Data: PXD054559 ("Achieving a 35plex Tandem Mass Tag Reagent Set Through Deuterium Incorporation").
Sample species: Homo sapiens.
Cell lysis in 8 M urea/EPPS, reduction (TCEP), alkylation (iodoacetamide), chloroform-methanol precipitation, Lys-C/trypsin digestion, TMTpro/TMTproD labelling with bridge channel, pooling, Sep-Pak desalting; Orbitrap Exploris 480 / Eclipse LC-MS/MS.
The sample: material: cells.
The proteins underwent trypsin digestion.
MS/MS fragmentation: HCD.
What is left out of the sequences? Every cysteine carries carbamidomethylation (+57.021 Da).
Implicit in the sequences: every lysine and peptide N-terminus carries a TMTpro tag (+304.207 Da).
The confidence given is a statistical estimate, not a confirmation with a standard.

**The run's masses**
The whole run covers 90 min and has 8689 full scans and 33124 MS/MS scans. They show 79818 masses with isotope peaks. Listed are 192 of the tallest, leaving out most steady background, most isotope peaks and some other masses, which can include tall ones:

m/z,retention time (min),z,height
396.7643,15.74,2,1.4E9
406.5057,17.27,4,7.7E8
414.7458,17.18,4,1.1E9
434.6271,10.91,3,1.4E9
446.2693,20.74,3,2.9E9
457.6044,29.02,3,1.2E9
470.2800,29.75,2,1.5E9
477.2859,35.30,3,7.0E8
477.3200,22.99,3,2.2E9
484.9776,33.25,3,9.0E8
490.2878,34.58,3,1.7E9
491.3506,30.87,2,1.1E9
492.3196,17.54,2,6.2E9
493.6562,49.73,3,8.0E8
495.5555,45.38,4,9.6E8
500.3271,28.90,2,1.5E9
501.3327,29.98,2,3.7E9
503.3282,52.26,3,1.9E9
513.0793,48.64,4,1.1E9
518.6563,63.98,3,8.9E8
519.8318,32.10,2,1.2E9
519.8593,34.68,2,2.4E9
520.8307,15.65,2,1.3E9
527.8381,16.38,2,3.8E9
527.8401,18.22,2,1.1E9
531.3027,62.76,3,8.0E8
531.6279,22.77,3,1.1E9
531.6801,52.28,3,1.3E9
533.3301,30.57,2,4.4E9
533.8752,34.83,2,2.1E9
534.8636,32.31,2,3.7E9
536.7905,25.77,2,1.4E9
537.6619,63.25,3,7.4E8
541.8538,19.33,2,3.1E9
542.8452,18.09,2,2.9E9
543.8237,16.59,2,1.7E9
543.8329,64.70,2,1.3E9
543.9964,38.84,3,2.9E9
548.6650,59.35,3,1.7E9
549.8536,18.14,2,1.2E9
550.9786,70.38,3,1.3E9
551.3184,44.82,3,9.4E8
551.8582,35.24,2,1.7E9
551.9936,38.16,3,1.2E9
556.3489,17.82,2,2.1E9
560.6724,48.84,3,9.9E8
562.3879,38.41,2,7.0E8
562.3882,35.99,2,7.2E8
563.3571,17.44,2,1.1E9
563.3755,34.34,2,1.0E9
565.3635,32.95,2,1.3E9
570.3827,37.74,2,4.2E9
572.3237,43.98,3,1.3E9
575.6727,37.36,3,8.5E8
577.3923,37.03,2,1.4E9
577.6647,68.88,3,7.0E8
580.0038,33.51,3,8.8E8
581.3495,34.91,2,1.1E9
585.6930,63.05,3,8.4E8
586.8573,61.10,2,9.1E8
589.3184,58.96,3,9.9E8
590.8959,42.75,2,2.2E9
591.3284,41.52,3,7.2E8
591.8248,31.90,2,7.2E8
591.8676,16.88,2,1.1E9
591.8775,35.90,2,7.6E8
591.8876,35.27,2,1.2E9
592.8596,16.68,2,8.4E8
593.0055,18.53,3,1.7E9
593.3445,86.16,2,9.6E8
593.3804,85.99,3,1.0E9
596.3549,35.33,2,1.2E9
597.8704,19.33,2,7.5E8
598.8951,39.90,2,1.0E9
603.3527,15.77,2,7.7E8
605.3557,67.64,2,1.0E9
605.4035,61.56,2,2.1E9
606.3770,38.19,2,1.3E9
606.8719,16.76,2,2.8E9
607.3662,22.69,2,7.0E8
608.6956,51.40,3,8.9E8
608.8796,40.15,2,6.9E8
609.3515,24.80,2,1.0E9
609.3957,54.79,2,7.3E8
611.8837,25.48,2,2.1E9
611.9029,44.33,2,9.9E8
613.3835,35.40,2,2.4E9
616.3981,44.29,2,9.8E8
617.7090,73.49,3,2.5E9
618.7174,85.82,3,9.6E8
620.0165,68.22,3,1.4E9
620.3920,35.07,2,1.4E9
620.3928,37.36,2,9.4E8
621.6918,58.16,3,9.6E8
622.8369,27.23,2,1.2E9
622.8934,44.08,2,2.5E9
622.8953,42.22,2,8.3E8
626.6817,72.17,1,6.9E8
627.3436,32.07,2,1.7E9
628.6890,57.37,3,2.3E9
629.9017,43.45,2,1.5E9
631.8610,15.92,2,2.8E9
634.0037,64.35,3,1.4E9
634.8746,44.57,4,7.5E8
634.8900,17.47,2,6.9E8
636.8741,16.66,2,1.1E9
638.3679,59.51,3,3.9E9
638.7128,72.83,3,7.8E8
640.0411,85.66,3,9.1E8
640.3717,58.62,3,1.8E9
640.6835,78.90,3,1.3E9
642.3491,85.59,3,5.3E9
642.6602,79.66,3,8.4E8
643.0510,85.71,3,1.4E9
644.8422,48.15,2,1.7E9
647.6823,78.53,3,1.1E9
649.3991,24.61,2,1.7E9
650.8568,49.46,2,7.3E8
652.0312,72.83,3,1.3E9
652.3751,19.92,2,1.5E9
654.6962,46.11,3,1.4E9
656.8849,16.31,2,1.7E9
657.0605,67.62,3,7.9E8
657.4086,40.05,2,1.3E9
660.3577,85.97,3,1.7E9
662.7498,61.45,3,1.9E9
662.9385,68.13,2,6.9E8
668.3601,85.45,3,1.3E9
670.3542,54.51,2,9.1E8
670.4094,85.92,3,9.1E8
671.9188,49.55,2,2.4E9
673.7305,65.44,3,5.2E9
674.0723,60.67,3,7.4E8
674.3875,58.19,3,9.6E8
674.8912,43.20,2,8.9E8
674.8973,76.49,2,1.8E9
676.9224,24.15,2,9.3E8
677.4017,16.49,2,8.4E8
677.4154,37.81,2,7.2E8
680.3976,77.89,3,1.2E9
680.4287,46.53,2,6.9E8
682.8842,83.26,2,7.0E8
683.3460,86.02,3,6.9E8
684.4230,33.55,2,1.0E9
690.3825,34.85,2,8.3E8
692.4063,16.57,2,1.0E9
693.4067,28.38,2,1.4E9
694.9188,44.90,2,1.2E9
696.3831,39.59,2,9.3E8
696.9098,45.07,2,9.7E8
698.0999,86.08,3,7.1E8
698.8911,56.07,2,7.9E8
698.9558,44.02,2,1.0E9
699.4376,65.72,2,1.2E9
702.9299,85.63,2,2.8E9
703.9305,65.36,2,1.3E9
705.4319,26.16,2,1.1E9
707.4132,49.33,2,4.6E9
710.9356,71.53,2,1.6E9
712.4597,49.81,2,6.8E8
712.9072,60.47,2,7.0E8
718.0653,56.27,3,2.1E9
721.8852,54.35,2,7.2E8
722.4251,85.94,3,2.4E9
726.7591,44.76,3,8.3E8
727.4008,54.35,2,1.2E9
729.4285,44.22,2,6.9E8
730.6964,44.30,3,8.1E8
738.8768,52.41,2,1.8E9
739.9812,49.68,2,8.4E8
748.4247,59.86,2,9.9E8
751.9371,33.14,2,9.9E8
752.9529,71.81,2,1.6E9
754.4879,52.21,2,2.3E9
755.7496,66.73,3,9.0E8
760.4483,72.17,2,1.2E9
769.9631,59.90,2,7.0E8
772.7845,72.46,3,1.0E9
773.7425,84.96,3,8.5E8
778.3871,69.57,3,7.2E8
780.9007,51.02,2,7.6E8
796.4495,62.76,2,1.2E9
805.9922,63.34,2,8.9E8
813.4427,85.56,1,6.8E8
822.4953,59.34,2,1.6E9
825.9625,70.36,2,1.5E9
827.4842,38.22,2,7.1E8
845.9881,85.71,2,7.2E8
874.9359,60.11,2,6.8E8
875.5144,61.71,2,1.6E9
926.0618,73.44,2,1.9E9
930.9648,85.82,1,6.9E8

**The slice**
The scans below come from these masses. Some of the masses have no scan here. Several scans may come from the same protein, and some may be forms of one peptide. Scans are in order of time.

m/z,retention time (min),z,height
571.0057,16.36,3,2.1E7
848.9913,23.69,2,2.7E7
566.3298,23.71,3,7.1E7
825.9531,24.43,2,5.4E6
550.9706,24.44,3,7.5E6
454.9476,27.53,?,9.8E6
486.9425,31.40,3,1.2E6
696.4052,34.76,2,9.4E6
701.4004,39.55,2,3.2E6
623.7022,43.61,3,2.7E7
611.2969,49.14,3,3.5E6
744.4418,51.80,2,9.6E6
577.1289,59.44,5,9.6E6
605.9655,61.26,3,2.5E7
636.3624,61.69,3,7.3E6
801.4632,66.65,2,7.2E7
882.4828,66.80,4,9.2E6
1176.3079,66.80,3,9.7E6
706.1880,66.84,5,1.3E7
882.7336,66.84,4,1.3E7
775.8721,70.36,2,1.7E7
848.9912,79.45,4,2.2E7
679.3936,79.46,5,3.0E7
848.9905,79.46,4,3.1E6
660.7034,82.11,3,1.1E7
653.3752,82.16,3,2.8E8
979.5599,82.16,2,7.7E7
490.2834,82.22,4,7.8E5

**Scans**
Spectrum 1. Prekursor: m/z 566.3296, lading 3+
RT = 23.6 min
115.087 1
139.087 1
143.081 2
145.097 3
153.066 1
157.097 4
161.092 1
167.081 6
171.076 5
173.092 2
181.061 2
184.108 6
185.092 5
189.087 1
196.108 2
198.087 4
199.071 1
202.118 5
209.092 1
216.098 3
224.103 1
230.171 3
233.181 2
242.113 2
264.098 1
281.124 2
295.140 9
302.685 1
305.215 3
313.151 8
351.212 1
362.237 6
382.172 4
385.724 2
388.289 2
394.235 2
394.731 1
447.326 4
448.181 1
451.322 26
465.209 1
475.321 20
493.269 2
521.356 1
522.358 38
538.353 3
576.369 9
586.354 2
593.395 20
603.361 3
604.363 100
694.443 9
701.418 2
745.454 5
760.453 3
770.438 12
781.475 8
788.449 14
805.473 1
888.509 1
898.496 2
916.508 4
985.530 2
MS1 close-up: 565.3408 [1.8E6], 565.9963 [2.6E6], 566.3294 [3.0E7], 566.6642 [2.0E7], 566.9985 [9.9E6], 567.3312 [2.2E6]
Hits:
- GLEPSQSTAAK 0.99
Fragment ions: b3 604.363, y2 522.358, y1 451.322, y3 593.395, b2 475.321, b5 788.449, b5-H2O 770.438, internal PSQ-H2O 295.140, a3 576.369, y4 694.443, internal PSQ 313.151, y5 781.475, b1 362.237, internal PS-H2O 167.081, internal PS 185.092, internal ST-H2O 171.076, a2 447.326, internal SQ-H2O 198.087, internal PS-CO 157.097, b6 916.508, internal TA-CO 145.097, tag ion 305.215, a5 760.453, internal SQ 216.098, b4 701.418, internal TA 173.092, b3-H2O 586.354, b7-H2O 985.530, internal AA 143.081, b6-H2O 898.496, internal AA-CO 115.087, internal ST-CO 161.092, a6 888.509, internal ST 189.087

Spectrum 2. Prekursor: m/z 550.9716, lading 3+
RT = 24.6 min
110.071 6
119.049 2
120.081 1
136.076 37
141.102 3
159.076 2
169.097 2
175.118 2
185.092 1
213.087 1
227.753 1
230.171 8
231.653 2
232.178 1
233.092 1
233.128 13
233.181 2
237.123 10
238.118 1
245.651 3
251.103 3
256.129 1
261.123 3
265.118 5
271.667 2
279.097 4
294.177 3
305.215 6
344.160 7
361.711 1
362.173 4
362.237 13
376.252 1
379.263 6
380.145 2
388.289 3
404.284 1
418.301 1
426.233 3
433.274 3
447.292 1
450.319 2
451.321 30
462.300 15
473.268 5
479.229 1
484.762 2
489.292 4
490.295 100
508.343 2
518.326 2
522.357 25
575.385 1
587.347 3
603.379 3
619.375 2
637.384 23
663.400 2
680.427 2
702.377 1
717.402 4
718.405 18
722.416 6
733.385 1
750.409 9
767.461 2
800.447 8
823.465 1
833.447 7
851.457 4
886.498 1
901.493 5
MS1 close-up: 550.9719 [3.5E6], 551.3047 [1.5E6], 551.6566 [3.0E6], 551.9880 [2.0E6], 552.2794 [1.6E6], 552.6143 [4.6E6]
Hits:
- GQPYTYDAK 0.99
Fragment ions: b2 490.295, imm. Y 136.076, y1 451.321, y2 522.357, y3 637.384, a2 462.300, internal PY-CO 233.128, b1 362.237, internal YT-CO 237.123, b4 750.409, y4 800.447, internal PYT-H2O 344.160, b5-H2O 833.447, tag ion 305.215, a4 722.416, y5 901.493, internal YT 265.118, b2-NH3 473.268, b5 851.457, internal YD 279.097, internal PYT 362.173, internal YD-CO 251.103, internal PY 261.123, b3 587.347, y3-H2O 619.375, internal TYD 380.145, b4-NH3 733.385, a5 823.465

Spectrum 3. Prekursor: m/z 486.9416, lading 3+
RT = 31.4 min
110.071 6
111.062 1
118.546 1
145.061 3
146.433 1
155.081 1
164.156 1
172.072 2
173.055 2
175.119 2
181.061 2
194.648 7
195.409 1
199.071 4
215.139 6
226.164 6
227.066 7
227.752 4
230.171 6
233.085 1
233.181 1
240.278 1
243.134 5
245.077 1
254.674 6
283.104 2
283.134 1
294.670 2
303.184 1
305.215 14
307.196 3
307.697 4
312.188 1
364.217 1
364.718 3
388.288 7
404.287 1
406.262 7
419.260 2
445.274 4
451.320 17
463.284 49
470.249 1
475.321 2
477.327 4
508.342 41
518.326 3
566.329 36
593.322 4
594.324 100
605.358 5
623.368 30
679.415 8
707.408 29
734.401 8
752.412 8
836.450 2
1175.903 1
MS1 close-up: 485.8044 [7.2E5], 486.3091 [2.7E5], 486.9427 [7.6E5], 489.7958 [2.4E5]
Hits:
- TGMLEDGK 0.99
Fragment ions: b3 594.324, b2 463.284, y2 508.342, a3 566.329, y3 623.368, b4 707.408, y1 451.320, tag ion 305.215, y4-H2O 734.401, a4 679.415, y4 752.412, b1 406.262, internal ED-H2O 227.066, y1++ 226.164, y2++ 254.674, internal LE-CO 215.139, internal LE 243.134, y3-H2O 605.358, b2-H2O 445.274, internal DG-CO 145.061, b5 836.450, internal DG 173.055, y3-H2O++ 303.184, internal ED 245.077, y3++ 312.188

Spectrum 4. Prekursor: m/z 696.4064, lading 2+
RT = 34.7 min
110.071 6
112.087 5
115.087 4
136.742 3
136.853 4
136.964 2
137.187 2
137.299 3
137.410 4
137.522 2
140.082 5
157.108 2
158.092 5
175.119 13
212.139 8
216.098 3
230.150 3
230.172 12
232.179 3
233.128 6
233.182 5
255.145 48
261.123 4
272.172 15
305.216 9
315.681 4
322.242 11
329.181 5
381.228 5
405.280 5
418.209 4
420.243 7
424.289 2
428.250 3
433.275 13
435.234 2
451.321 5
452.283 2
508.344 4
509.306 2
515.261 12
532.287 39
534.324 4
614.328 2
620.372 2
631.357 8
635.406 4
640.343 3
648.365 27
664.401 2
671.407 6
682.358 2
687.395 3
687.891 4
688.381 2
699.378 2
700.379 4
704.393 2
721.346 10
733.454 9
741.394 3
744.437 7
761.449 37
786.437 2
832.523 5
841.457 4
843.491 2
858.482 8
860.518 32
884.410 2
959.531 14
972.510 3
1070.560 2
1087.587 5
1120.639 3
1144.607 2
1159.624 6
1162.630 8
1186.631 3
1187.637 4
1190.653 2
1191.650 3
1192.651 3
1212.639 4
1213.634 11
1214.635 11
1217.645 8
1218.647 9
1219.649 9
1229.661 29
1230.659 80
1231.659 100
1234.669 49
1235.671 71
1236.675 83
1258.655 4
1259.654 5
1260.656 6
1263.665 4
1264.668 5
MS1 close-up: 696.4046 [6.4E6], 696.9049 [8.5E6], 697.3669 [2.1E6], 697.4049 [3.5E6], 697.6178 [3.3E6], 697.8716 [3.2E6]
Hits:
- QTNLVPYPR 0.99
Fragment ions: y2-NH3 255.145, y4 532.287, b4 761.449, b5 860.518, b3 648.365, y2 272.172, y8 959.531, b1 433.275, y1 175.119, y4-NH3 515.261, a4 733.454, tag ion 305.216, y5 631.357, y7 858.482, y6 744.437, y1-NH3 158.092, imm. R-NH3 112.087, a5 832.523, internal TNL 329.181, a1 405.280, p-NH3++ 687.891, y7-NH3 841.457, b2 534.324, y3-NH3 418.209, p-H2O++ 687.395, internal TNLV 428.250, b7 1120.639, y5-NH3 614.328, a3 620.372, y1-H2O 157.108, y3 435.234, b5-NH3 843.491

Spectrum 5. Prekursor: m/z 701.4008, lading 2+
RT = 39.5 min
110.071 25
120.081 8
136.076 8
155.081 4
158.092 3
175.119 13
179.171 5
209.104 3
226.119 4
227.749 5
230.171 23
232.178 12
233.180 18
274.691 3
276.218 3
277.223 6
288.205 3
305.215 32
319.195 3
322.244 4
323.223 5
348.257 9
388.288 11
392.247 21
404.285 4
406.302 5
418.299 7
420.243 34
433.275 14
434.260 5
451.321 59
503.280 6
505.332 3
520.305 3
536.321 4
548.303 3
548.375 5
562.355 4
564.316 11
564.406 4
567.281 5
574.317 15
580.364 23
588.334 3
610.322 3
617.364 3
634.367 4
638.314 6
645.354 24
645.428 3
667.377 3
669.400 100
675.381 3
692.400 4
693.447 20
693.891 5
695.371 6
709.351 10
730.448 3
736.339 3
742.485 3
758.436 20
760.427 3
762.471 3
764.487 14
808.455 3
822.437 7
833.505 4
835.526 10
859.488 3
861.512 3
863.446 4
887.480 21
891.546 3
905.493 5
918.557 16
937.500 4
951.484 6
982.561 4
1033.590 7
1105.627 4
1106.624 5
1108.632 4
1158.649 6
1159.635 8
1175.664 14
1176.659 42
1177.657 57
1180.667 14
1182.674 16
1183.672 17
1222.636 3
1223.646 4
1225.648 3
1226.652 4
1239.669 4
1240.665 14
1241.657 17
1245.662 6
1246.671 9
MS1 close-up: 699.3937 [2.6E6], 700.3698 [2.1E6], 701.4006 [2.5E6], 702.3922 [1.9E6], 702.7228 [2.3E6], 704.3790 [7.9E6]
Hits:
- DM[+15.9949]AALEK 0.99
Fragment ions: p-CH4SO++ 669.400, y1 451.321, b1 420.243, tag ion 305.215, b4-CH4SO 645.354, y2 580.364, a1 392.247, b6-CH4SO 887.480, b5-CH4SO 758.436, y3 693.447, y6-CH4SO 918.557, b3-CH4SO 574.317, y4 764.487, y5 835.526, b4 709.351, b5 822.437, b3 638.314, b2-CH4SO 503.280, b6 951.484, b2 567.281, y6 982.561, p-H2O++ 692.400, y2-H2O 562.355, a3 610.322

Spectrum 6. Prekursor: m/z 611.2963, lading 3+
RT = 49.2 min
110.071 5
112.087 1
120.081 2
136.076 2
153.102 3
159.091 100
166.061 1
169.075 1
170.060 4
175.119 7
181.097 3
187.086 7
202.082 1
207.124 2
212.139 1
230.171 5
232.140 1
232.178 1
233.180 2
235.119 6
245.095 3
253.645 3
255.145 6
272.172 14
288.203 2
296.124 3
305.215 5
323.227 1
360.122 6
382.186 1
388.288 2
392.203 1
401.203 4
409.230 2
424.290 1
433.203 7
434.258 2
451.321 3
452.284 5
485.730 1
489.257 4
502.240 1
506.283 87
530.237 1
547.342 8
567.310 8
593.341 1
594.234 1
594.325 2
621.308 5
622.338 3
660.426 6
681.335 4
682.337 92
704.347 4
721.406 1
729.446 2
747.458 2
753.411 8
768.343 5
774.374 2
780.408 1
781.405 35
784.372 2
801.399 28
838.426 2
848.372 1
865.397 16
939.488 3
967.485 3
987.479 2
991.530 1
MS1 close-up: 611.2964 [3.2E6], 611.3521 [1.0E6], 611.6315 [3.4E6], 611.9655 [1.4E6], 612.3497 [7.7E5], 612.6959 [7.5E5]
Hits:
- FDDVWPM[+15.9949]DPHPR 0.99
Fragment ions: imm. W 159.091, b3 682.337, y4 506.283, b4 781.405, y7-CH4SO 801.399, y7 865.397, y2 272.172, a4 753.411, b2 567.310, y7++ 433.203, y1 175.119, internal PM[+15.9949]D 360.122, internal PH 235.119, y2-NH3 255.145, b1 452.284, tag ion 305.215, imm. H 110.071, y6 768.343, y5 621.308, y6-CH4SO 704.347, y4-NH3 489.257, y7-CH4SO++ 401.203, b5 967.485, internal PM[+15.9949] 245.095, a5 939.488, y4++ 253.645, y3 409.230, y8-CH4SO 987.479, imm. F 120.081, internal PH-CO 207.124, internal PM[+15.9949]DPH 594.234, a1 424.290, imm. R-NH3 112.087, y3-NH3 392.203, y7-NH3 848.372

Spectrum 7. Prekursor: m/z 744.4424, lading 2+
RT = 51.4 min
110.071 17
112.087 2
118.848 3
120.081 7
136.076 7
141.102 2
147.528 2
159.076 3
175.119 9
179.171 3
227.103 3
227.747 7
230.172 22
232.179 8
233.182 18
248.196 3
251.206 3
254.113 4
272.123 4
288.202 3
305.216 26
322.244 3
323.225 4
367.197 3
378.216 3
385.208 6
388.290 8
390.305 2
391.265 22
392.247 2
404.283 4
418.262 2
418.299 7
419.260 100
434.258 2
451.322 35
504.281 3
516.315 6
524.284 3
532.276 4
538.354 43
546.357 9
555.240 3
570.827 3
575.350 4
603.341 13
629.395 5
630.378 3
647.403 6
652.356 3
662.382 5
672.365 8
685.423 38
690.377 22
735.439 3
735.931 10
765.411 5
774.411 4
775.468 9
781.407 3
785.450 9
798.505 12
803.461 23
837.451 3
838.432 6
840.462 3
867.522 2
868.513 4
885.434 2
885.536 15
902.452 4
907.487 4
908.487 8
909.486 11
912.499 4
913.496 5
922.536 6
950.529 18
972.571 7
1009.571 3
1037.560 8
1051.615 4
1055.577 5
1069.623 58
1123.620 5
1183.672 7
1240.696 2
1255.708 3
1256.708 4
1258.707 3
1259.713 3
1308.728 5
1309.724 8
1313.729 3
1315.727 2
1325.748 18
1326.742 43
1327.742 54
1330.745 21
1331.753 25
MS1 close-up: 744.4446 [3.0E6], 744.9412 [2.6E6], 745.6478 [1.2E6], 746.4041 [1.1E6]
Hits:
- NPSSLFSK 0.99
Fragment ions: b1 419.260, y7 1069.623, y2 538.354, y3 685.423, y1 451.322, tag ion 305.216, b5 803.461, b4 690.377, a1 391.265, b6 950.529, y5 885.536, b3 603.341, y4 798.505, p-NH3++ 735.931, a5 775.468, b5-H2O 785.450, b7 1037.560, b4-H2O 672.365, y6 972.571, imm. F 120.081, b2 516.315, internal PSSL 385.208, a6 922.536, a4 662.382, y7-H2O 1051.615, internal PSS-H2O 254.113, internal PSS 272.123, a3 575.350, y5-NH3 868.513, internal PSSLF 532.276, p-H2O++ 735.439, a7 1009.571, y5-H2O 867.522

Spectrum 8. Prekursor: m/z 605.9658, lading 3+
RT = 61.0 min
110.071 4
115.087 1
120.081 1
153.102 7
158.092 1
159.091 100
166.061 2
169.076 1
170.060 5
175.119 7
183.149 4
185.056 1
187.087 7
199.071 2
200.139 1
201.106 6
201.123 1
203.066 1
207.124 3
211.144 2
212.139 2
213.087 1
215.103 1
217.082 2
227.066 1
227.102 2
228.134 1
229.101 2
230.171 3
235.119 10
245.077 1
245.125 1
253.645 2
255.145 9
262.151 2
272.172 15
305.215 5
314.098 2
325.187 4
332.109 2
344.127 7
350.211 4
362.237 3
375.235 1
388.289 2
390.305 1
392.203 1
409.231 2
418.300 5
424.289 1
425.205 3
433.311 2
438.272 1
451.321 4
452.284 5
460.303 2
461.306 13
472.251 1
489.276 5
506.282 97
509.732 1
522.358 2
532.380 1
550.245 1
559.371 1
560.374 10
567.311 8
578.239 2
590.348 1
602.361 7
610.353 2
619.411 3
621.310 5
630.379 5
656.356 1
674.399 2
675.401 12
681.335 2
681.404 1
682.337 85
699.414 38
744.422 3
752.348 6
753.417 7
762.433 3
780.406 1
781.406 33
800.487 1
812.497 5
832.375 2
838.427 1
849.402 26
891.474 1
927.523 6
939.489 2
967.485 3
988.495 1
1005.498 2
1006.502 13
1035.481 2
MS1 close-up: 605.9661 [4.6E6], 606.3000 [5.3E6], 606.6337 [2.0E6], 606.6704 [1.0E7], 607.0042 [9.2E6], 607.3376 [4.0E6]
Relative to scan 6, the neutral mass is about 15.99 Da lighter. Recurring here: scan 6's b4, b5, y1, y2, y3, y4, y4++ and y5. Shifted by that mass, divided by the ion's charge: that scan's y6 to 752.348, y7 to 849.402, y7++ to 425.205.
Hits:
- FDDVWPMDPHPR 0.99
Fragment ions: imm. W 159.091, y4 506.282, b3 682.337, b4 781.406, y7 849.402, y2 272.172, internal PH 235.119, y2-NH3 255.145, b2 567.311, y1 175.119, internal PMD 344.127, y6 752.348, internal PM-CO 201.106, y5 621.310, tag ion 305.215, b1 452.284, imm. H 110.071, y7++ 425.205, b5 967.485, internal PH-CO 207.124, a5 939.489, y3 409.231, y4++ 253.645, internal PM 229.101, internal PMDPH 578.239, y7-NH3 832.375, y8 1035.481, imm. F 120.081, y3-NH3 392.203, y1-NH3 158.092, a1 424.289, internal DP 213.087, internal DV 215.103, y8-NH3++ 509.732

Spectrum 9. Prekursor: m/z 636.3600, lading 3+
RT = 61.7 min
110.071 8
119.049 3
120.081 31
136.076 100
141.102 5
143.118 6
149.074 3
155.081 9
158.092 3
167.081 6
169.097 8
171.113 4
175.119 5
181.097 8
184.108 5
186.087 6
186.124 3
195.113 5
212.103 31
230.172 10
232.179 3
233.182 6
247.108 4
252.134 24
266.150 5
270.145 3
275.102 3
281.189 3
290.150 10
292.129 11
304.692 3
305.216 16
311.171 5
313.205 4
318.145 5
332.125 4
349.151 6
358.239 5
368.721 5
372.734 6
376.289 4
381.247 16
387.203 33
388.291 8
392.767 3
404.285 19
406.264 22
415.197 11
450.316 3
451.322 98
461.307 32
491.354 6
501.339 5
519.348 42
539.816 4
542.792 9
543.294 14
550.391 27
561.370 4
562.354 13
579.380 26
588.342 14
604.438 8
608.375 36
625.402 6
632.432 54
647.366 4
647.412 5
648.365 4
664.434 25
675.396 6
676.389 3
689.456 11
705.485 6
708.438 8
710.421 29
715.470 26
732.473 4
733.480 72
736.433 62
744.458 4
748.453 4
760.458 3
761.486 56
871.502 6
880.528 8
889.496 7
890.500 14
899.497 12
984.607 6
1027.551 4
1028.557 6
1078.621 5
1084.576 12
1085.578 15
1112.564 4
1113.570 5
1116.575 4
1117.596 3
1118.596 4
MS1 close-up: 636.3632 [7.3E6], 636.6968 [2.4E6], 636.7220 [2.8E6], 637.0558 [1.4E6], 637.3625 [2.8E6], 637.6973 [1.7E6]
Hits:
- VGFQYQGIMQK 0.99
Fragment ions: imm. Y 136.076, y1 451.322, b4 736.433, b3 608.375, b2 461.307, imm. F 120.081, y3 710.421, y2 579.380, b1 404.285, tag ion 305.216, b7 13C 1085.578, y2-NH3 562.354, b5 899.497, b7 1084.576, y5 880.528, a4 708.438, internal YQG 349.151, a5 871.502, b6 1027.551, a1 376.289, y2-H2O 561.370

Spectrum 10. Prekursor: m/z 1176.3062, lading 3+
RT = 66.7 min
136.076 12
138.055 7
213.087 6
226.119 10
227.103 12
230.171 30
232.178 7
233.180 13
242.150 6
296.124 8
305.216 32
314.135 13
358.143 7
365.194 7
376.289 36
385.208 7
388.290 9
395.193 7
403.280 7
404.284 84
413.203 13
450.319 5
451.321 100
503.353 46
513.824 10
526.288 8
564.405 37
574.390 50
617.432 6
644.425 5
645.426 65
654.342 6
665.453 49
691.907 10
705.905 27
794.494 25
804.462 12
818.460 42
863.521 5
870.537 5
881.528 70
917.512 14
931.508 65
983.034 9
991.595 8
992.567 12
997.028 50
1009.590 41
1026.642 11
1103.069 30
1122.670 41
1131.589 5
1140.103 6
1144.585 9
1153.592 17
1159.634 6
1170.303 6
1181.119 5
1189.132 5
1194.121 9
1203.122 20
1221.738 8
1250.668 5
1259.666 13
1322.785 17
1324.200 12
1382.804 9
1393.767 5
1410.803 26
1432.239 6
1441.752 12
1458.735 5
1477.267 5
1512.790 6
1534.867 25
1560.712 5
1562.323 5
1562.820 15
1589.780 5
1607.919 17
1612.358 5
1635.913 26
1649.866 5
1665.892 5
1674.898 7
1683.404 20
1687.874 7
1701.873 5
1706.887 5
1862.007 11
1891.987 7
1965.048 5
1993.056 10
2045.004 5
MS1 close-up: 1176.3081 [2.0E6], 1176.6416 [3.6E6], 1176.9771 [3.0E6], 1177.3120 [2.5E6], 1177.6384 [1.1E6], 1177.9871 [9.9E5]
Hits:
- VVAAPQRPGTEPQPEMPDTVLQSETLK 0.99
Fragment ions: y1 451.321, b1 404.284, y5 881.528, b4 645.426, b15++ 931.508, b16++ 997.028, b3 574.390, y3 665.453, b2 503.353, b13++ 818.460, y6 1009.590, y7 1122.670, y2 564.405, a1 376.289, tag ion 305.216, b18++ 1103.069, b11++ 705.905, b13 1635.913, b11 1410.803, y4 794.494, y11 1534.867, b20++ 1203.122, b19++ 1153.592, a13 1607.919, y9 1322.785, y26++ 13C 1562.820, internal PDT 314.135, internal PDTV 413.203, b21++ 1259.666, y6-NH3 992.567, internal EP 227.103, y23++ 1441.752, b7 1026.642, b15 1862.007, b7++ 513.824, b16 1993.056, internal PQ 226.119, a11 1382.804, b20-H2O++ 1194.121, b19-H2O++ 1144.585, y8 1221.738, internal PDTVL 526.288, internal PDT-H2O 296.124, internal PEM 358.143, y14 1891.987, internal LQ 242.150, p-H2O+++ 1170.303, a4 617.432, internal PD 213.087, y25++ 1512.790, internal PDTVLQ 654.342, b6 870.537, a16 1965.048, b21-H2O++ 1250.668, y26++ 1562.323, y12 1665.892, y5-H2O 863.521, y24++ 1477.267, b11-NH3 1393.767

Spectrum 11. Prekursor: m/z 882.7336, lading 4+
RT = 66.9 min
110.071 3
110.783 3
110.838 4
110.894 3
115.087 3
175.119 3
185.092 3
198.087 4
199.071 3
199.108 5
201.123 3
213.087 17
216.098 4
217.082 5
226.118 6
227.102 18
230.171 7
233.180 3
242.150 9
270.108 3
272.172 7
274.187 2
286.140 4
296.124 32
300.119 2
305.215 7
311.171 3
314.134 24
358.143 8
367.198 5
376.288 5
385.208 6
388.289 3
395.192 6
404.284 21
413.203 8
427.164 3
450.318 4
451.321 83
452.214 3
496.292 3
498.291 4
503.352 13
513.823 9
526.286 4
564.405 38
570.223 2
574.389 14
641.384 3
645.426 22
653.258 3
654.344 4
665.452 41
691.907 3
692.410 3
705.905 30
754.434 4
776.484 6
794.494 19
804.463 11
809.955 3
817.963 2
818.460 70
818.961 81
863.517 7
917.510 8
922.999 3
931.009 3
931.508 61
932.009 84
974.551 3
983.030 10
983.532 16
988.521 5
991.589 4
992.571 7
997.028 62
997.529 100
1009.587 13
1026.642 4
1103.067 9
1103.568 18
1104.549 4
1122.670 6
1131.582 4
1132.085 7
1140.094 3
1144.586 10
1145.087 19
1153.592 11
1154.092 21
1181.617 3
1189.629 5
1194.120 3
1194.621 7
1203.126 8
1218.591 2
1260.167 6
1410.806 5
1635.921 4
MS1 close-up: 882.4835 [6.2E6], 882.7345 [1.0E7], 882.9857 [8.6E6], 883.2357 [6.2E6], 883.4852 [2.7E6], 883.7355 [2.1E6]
Hits:
- VVAAPQRPGTEPQPEMPDTVLQSETLK as its M+1 isotope 0.99
Fragment ions: b16++ 13C 997.529, b15++ 13C 932.009, y1 451.321, b13++ 13C 818.961, b13++ 818.460, b16++ 997.028, b15++ 931.508, y3 665.452, y2 564.405, internal PDT-H2O 296.124, b11++ 705.905, internal PDT 314.134, b4 645.426, b1 404.284, b19++ 13C 1154.092, b19-NH3++ 1145.087, y4 794.494, b18++ 13C 1103.568, internal EP 227.102, internal PD 213.087, b3 574.389, b2 503.352, y6 1009.587, b19++ 1153.592, b19-H2O++ 1144.586, internal LQ 242.150, b18++ 1103.067, b7++ 513.823, b20++ 1203.126, internal PEM 358.143, internal PDTV 413.203, y5-H2O 863.517, tag ion 305.215, b20-NH3++ 1194.621, y7 1122.670, internal PQ 226.118, y4-H2O 776.484, internal DT 217.082, internal EP-CO 199.108, b16-NH3++ 988.521, a1 376.288, b11 1410.806, internal PDTVL 526.286, internal QS-H2O 198.087, b13 1635.921, b12++ 754.434, internal PDTVLQ 654.344, internal QS 216.098, b7 1026.642, internal PD-CO 185.092, internal DT-H2O 199.071, b15-NH3++ 922.999, b13-NH3++ 809.955, b10++ 641.384, y6-H2O++ 496.292, b20-H2O++ 1194.120, internal EPQP 452.214, internal TV 201.123, internal PEMPD 570.223

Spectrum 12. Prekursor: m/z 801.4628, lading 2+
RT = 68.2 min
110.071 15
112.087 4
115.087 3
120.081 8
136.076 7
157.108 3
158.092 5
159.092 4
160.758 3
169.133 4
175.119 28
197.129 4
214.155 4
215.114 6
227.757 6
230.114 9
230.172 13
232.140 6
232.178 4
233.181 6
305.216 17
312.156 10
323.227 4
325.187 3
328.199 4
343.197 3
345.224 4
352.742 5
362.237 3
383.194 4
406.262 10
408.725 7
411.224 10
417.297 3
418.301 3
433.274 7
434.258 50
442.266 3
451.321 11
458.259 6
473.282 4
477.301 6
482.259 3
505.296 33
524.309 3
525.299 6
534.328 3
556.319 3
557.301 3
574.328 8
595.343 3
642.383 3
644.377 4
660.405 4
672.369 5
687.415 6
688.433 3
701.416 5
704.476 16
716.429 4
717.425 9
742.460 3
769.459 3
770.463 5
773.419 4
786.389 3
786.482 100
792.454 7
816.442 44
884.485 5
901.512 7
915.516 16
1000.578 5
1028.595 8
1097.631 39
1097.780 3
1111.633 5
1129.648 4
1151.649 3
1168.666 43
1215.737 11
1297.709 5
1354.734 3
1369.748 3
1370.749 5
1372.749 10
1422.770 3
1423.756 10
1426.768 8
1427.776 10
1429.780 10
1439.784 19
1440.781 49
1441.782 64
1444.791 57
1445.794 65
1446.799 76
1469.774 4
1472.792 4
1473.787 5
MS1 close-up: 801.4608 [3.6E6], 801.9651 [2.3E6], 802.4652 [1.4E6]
Hits:
- EAPVDVLTQIGR 0.99
Fragment ions: y7 786.482, b1 434.258, b5 816.442, y11 1168.666, y10 1097.631, b2 505.296, y1 175.119, tag ion 305.216, b6 915.516, a1 406.262, internal PVD 312.156, internal PVDV 411.224, internal TQ 230.114, b7 1028.595, y5 574.328, y8 901.512, p-H2O++ 792.454, y2 232.140, y6 687.415, y2-NH3 215.114, a2 477.301, y1-NH3 158.092, b8-H2O 1111.633, b4 701.416, y8-NH3 884.485, y9 1000.578, y4 473.282, imm. R-NH3 112.087, internal PV-CO 169.133, b8 1129.648, y3 345.224, internal APVD 383.194, y3-NH3 328.199, internal PV 197.129, internal PVDVL 524.309, internal LTQ-H2O 325.187, internal VLTQ 442.266, y5-NH3 557.301, y5-H2O 556.319, y1-H2O 157.108, internal LTQ 343.197, y11-NH3 1151.649, y7-NH3 769.459

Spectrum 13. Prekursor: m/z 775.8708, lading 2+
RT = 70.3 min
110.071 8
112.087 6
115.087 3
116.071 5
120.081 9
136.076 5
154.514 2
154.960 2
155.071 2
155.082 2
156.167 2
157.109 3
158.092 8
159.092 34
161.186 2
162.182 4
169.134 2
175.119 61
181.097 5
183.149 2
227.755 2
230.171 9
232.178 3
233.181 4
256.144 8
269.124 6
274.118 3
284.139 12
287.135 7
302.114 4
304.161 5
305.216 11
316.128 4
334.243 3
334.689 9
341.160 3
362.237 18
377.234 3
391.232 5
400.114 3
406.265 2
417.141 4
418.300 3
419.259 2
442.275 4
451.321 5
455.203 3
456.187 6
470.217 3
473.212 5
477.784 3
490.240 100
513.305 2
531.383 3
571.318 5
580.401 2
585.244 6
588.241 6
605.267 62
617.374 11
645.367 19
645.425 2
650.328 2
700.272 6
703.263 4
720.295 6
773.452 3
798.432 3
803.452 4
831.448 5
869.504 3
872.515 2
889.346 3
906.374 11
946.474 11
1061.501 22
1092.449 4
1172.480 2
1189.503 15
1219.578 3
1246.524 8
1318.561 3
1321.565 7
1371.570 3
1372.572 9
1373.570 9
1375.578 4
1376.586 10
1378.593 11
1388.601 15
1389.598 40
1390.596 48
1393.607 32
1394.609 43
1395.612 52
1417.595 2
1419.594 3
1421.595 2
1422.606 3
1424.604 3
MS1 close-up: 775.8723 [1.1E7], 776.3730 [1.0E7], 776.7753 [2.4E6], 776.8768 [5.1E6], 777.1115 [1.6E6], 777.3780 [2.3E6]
Hits:
- GPWWDDWER 0.99
Fragment ions: y3 490.240, y4 605.267, y1 175.119, imm. W 159.092, b6 1061.501, b3 645.367, b1 362.237, y8 1189.503, internal PW 284.139, y6 906.374, b5 946.474, a3 617.374, tag ion 305.216, internal PW-CO 256.144, y1-NH3 158.092, y2-NH3 287.135, internal PWWD 585.244, y5 720.295, internal PWWDD 700.272, y4-NH3 588.241, imm. R-NH3 112.087, y3-NH3 473.212, b4 831.448, y2 304.161, a4 803.452, y5-NH3 703.263, internal WDD 417.141, internal WD 302.114, y7 1092.449, internal WE 316.128, internal WD-CO 274.118, internal PWW 470.217, y6-NH3 889.346, a1 334.243, y1-H2O 157.109, y8-NH3 1172.480

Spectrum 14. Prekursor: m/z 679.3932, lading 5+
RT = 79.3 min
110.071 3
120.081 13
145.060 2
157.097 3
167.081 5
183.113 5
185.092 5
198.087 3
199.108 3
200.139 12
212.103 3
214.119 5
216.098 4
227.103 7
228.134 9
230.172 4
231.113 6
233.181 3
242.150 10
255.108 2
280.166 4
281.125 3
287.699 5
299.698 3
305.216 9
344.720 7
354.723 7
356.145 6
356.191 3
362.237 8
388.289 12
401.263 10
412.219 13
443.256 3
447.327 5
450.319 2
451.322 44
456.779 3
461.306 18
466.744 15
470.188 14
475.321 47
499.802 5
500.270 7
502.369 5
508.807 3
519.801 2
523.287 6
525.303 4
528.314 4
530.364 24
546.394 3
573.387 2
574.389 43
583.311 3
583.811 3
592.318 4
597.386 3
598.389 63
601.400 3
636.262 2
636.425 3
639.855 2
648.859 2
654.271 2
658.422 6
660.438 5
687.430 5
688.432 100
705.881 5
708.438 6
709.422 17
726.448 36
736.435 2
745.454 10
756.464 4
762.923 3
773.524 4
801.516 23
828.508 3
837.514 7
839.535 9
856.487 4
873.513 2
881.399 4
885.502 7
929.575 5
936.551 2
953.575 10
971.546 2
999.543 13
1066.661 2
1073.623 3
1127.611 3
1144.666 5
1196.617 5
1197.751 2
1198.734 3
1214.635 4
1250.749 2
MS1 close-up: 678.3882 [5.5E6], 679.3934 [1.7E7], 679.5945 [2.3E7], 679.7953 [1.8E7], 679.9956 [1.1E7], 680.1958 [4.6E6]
Hits:
- GLVNLQSGAPKPEENPSLNIQFK 0.99
Fragment ions: b4 688.432, y2 598.389, b2 475.321, y1 451.322, b3 574.389, y3 726.448, internal PK 530.364, b5 801.516, y3-NH3 709.422, internal PEEN 470.188, internal PKPEEN 999.543, internal NPSL 412.219, imm. F 120.081, internal NL-CO 200.139, y5 953.575, internal LQ 242.150, tag ion 305.216, internal NL 228.134, y4 839.535, b1 362.237, internal PKPEE 885.502, internal PE 227.103, b11++ 837.514, y3-H2O 708.438, internal PEE 356.145, internal GAPK 658.422, a4 660.438, b6 929.575, a2 447.327, internal PS-H2O 167.081, internal VN 214.119, b9 1144.666, internal PK-CO 502.369, internal PS 185.092, internal QS 216.098, a5 773.524, internal PSLNI 525.303, internal PKPE 756.464, a3 546.394, internal PS-CO 157.097, b11-H2O++ 828.508, internal QS-H2O 198.087, internal APK 601.400, internal NLQ 356.191, y2++ 299.698, b8 1073.623, internal PE-CO 199.108, internal NP 212.103, y8 1250.749, y6 1066.661, y5-NH3 936.551, internal SG 145.060, internal PEENPS 654.271

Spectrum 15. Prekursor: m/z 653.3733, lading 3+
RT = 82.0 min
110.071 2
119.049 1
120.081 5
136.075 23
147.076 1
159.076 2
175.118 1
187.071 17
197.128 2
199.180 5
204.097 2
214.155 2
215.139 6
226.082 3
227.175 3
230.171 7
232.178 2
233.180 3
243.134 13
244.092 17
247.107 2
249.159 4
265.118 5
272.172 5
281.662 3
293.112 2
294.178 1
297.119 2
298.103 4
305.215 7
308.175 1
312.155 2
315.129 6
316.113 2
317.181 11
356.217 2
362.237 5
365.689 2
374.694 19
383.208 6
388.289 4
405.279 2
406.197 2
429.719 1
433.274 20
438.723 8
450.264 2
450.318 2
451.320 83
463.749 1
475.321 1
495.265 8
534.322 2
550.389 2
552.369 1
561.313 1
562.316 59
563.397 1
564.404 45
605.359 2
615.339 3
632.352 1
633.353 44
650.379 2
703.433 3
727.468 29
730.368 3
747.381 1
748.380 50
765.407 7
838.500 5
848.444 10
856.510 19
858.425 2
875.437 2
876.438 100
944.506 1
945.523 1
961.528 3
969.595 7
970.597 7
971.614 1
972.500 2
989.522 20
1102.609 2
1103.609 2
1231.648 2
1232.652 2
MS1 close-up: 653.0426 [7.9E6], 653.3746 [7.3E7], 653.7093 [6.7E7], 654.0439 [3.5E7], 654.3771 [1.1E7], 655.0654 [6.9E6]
Hits:
- GAEADQIIEYLK 0.99
Fragment ions: b6 876.438, y1 451.320, b3 562.316, b5 748.380, y2 564.404, b4 633.353, y3 727.468, imm. Y 136.075, b7 989.522, b2 433.274, y4 856.510, internal AD 187.071, internal DQ 244.092, internal IE 243.134, a6 848.444, y5 13C 970.597, y5 969.595, tag ion 305.215, internal IE-CO 215.139, internal ADQ 315.129, internal II-CO 199.180, internal EY-CO 265.118, y4-H2O 838.500, b1 362.237, internal EAD-H2O 298.103, a7 961.528, internal II 227.175, b4-H2O 615.339, b5-H2O 730.368, a3 534.322, b9 13C 1232.652, a4 605.359, b7-NH3 972.500, internal EAD 316.113, internal IEY 406.197, internal EY 293.112, b8 13C 1103.609, b9 1231.648, internal AD-CO 159.076, b6-H2O 858.425, b8 1102.609, a2 405.279, internal IIE 356.217

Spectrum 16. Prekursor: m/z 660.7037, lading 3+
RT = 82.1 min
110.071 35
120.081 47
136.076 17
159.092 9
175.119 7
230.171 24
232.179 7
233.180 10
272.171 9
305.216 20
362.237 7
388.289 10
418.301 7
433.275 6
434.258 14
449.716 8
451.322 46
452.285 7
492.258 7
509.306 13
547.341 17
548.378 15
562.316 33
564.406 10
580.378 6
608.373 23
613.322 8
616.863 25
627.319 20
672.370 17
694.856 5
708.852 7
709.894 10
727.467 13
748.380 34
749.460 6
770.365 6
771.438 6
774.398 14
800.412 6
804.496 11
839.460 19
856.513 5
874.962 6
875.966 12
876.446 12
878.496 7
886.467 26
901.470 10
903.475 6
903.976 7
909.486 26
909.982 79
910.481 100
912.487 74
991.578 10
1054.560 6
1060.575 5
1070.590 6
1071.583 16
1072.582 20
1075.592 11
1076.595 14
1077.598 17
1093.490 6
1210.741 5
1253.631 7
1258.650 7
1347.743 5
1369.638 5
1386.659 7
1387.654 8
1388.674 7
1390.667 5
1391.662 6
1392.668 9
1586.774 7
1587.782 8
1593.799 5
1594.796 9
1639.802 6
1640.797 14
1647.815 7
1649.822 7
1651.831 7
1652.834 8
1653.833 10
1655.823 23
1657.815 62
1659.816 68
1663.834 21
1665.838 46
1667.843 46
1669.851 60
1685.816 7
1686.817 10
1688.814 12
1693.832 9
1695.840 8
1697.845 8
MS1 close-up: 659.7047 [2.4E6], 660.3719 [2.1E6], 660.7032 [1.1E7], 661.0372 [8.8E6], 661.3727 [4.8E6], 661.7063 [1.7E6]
Hits:
- GAEADQIIEYLK + a sodium ion in place of a proton (+21.982 Da) (site open) 0.40
Fragment ions: y1 451.322, b5 748.380, b3 562.316, y7++ 616.863, tag ion 305.216, imm. Y 136.076, y3 727.467, b6 876.446, y9++ 709.894, y5 991.578, y2 564.406, y4 878.496, b1 362.237, b9 1253.631, b2 433.275, y8 1347.743

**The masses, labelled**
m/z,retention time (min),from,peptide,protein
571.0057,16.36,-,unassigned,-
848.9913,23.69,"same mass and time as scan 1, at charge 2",GLEPSQSTAAK,DDX24
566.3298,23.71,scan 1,GLEPSQSTAAK,DDX24
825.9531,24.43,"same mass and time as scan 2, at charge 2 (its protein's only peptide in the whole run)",GQPYTYDAK,RADX (rests on one peptide)
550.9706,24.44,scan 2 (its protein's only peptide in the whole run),GQPYTYDAK,RADX (rests on one peptide)
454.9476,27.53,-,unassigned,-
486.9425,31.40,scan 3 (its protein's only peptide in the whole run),TGMLEDGK,FKBP1A (or a close relative) (rests on one peptide)
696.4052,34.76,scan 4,QTNLVPYPR,TUBA1B (or a close relative)
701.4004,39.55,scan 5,DM[+15.9949]AALEK,TUBA1B (or a close relative)
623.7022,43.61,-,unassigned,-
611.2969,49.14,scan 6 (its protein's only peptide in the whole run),FDDVWPM[+15.9949]DPHPR,HAX1 (rests on one peptide)
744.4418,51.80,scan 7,NPSSLFSK,DDX24
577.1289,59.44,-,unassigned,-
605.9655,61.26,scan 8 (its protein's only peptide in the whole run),FDDVWPMDPHPR,HAX1 (rests on one peptide)
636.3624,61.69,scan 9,VGFQYQGIMQK,YLPM1
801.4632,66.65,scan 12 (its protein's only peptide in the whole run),EAPVDVLTQIGR,TMEM109 (rests on one peptide)
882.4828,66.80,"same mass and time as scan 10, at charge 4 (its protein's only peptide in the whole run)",VVAAPQRPGTEPQPEMPDTVLQSETLK,LETM1 (rests on one peptide)
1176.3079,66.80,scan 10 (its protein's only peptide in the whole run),VVAAPQRPGTEPQPEMPDTVLQSETLK,LETM1 (rests on one peptide)
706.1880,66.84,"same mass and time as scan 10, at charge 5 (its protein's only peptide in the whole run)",VVAAPQRPGTEPQPEMPDTVLQSETLK,LETM1 (rests on one peptide)
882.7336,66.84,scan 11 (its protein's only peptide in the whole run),VVAAPQRPGTEPQPEMPDTVLQSETLK as its M+1 isotope,LETM1 (rests on one peptide)
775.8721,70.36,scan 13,GPWWDDWER,YLPM1
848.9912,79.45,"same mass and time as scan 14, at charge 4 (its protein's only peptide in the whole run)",GLVNLQSGAPKPEENPSLNIQFK,AP3M1 (rests on one peptide)
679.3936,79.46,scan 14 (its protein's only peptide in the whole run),GLVNLQSGAPKPEENPSLNIQFK,AP3M1 (rests on one peptide)
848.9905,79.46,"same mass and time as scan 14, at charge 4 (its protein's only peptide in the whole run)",GLVNLQSGAPKPEENPSLNIQFK,AP3M1 (rests on one peptide)
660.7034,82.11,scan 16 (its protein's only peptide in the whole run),"GAEADQIIEYLK, carrying a sodium ion in place of a proton (+21.982 Da) at an undetermined site (only a guess)","AIMP1, if the peptide is right (rests on one peptide)"
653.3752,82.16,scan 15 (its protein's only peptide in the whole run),GAEADQIIEYLK,AIMP1 (rests on one peptide)
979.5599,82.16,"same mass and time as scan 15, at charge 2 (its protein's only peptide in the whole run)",GAEADQIIEYLK,AIMP1 (rests on one peptide)
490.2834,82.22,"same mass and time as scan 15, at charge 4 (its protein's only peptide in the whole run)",GAEADQIIEYLK,AIMP1 (rests on one peptide)

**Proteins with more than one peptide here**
- Scans 1 and 7: 2 peptides of ATP-dependent RNA helicase DDX24 (DDX24, Q9GZR7). These scans cover residues 64-71 and 162-172 of its 859 residues.
- Scans 4 and 5: 2 peptides of Tubulin alpha-1B chain (TUBA1B, P68363). These scans cover residues 256-264 and 424-430 of its 451 residues. Each could also come from a close relative.
- Scans 9 and 13: 2 peptides of YLP motif-containing protein 1 (YLPM1, P49750). These scans cover residues 398-408 and 1262-1270 of its 2146 residues.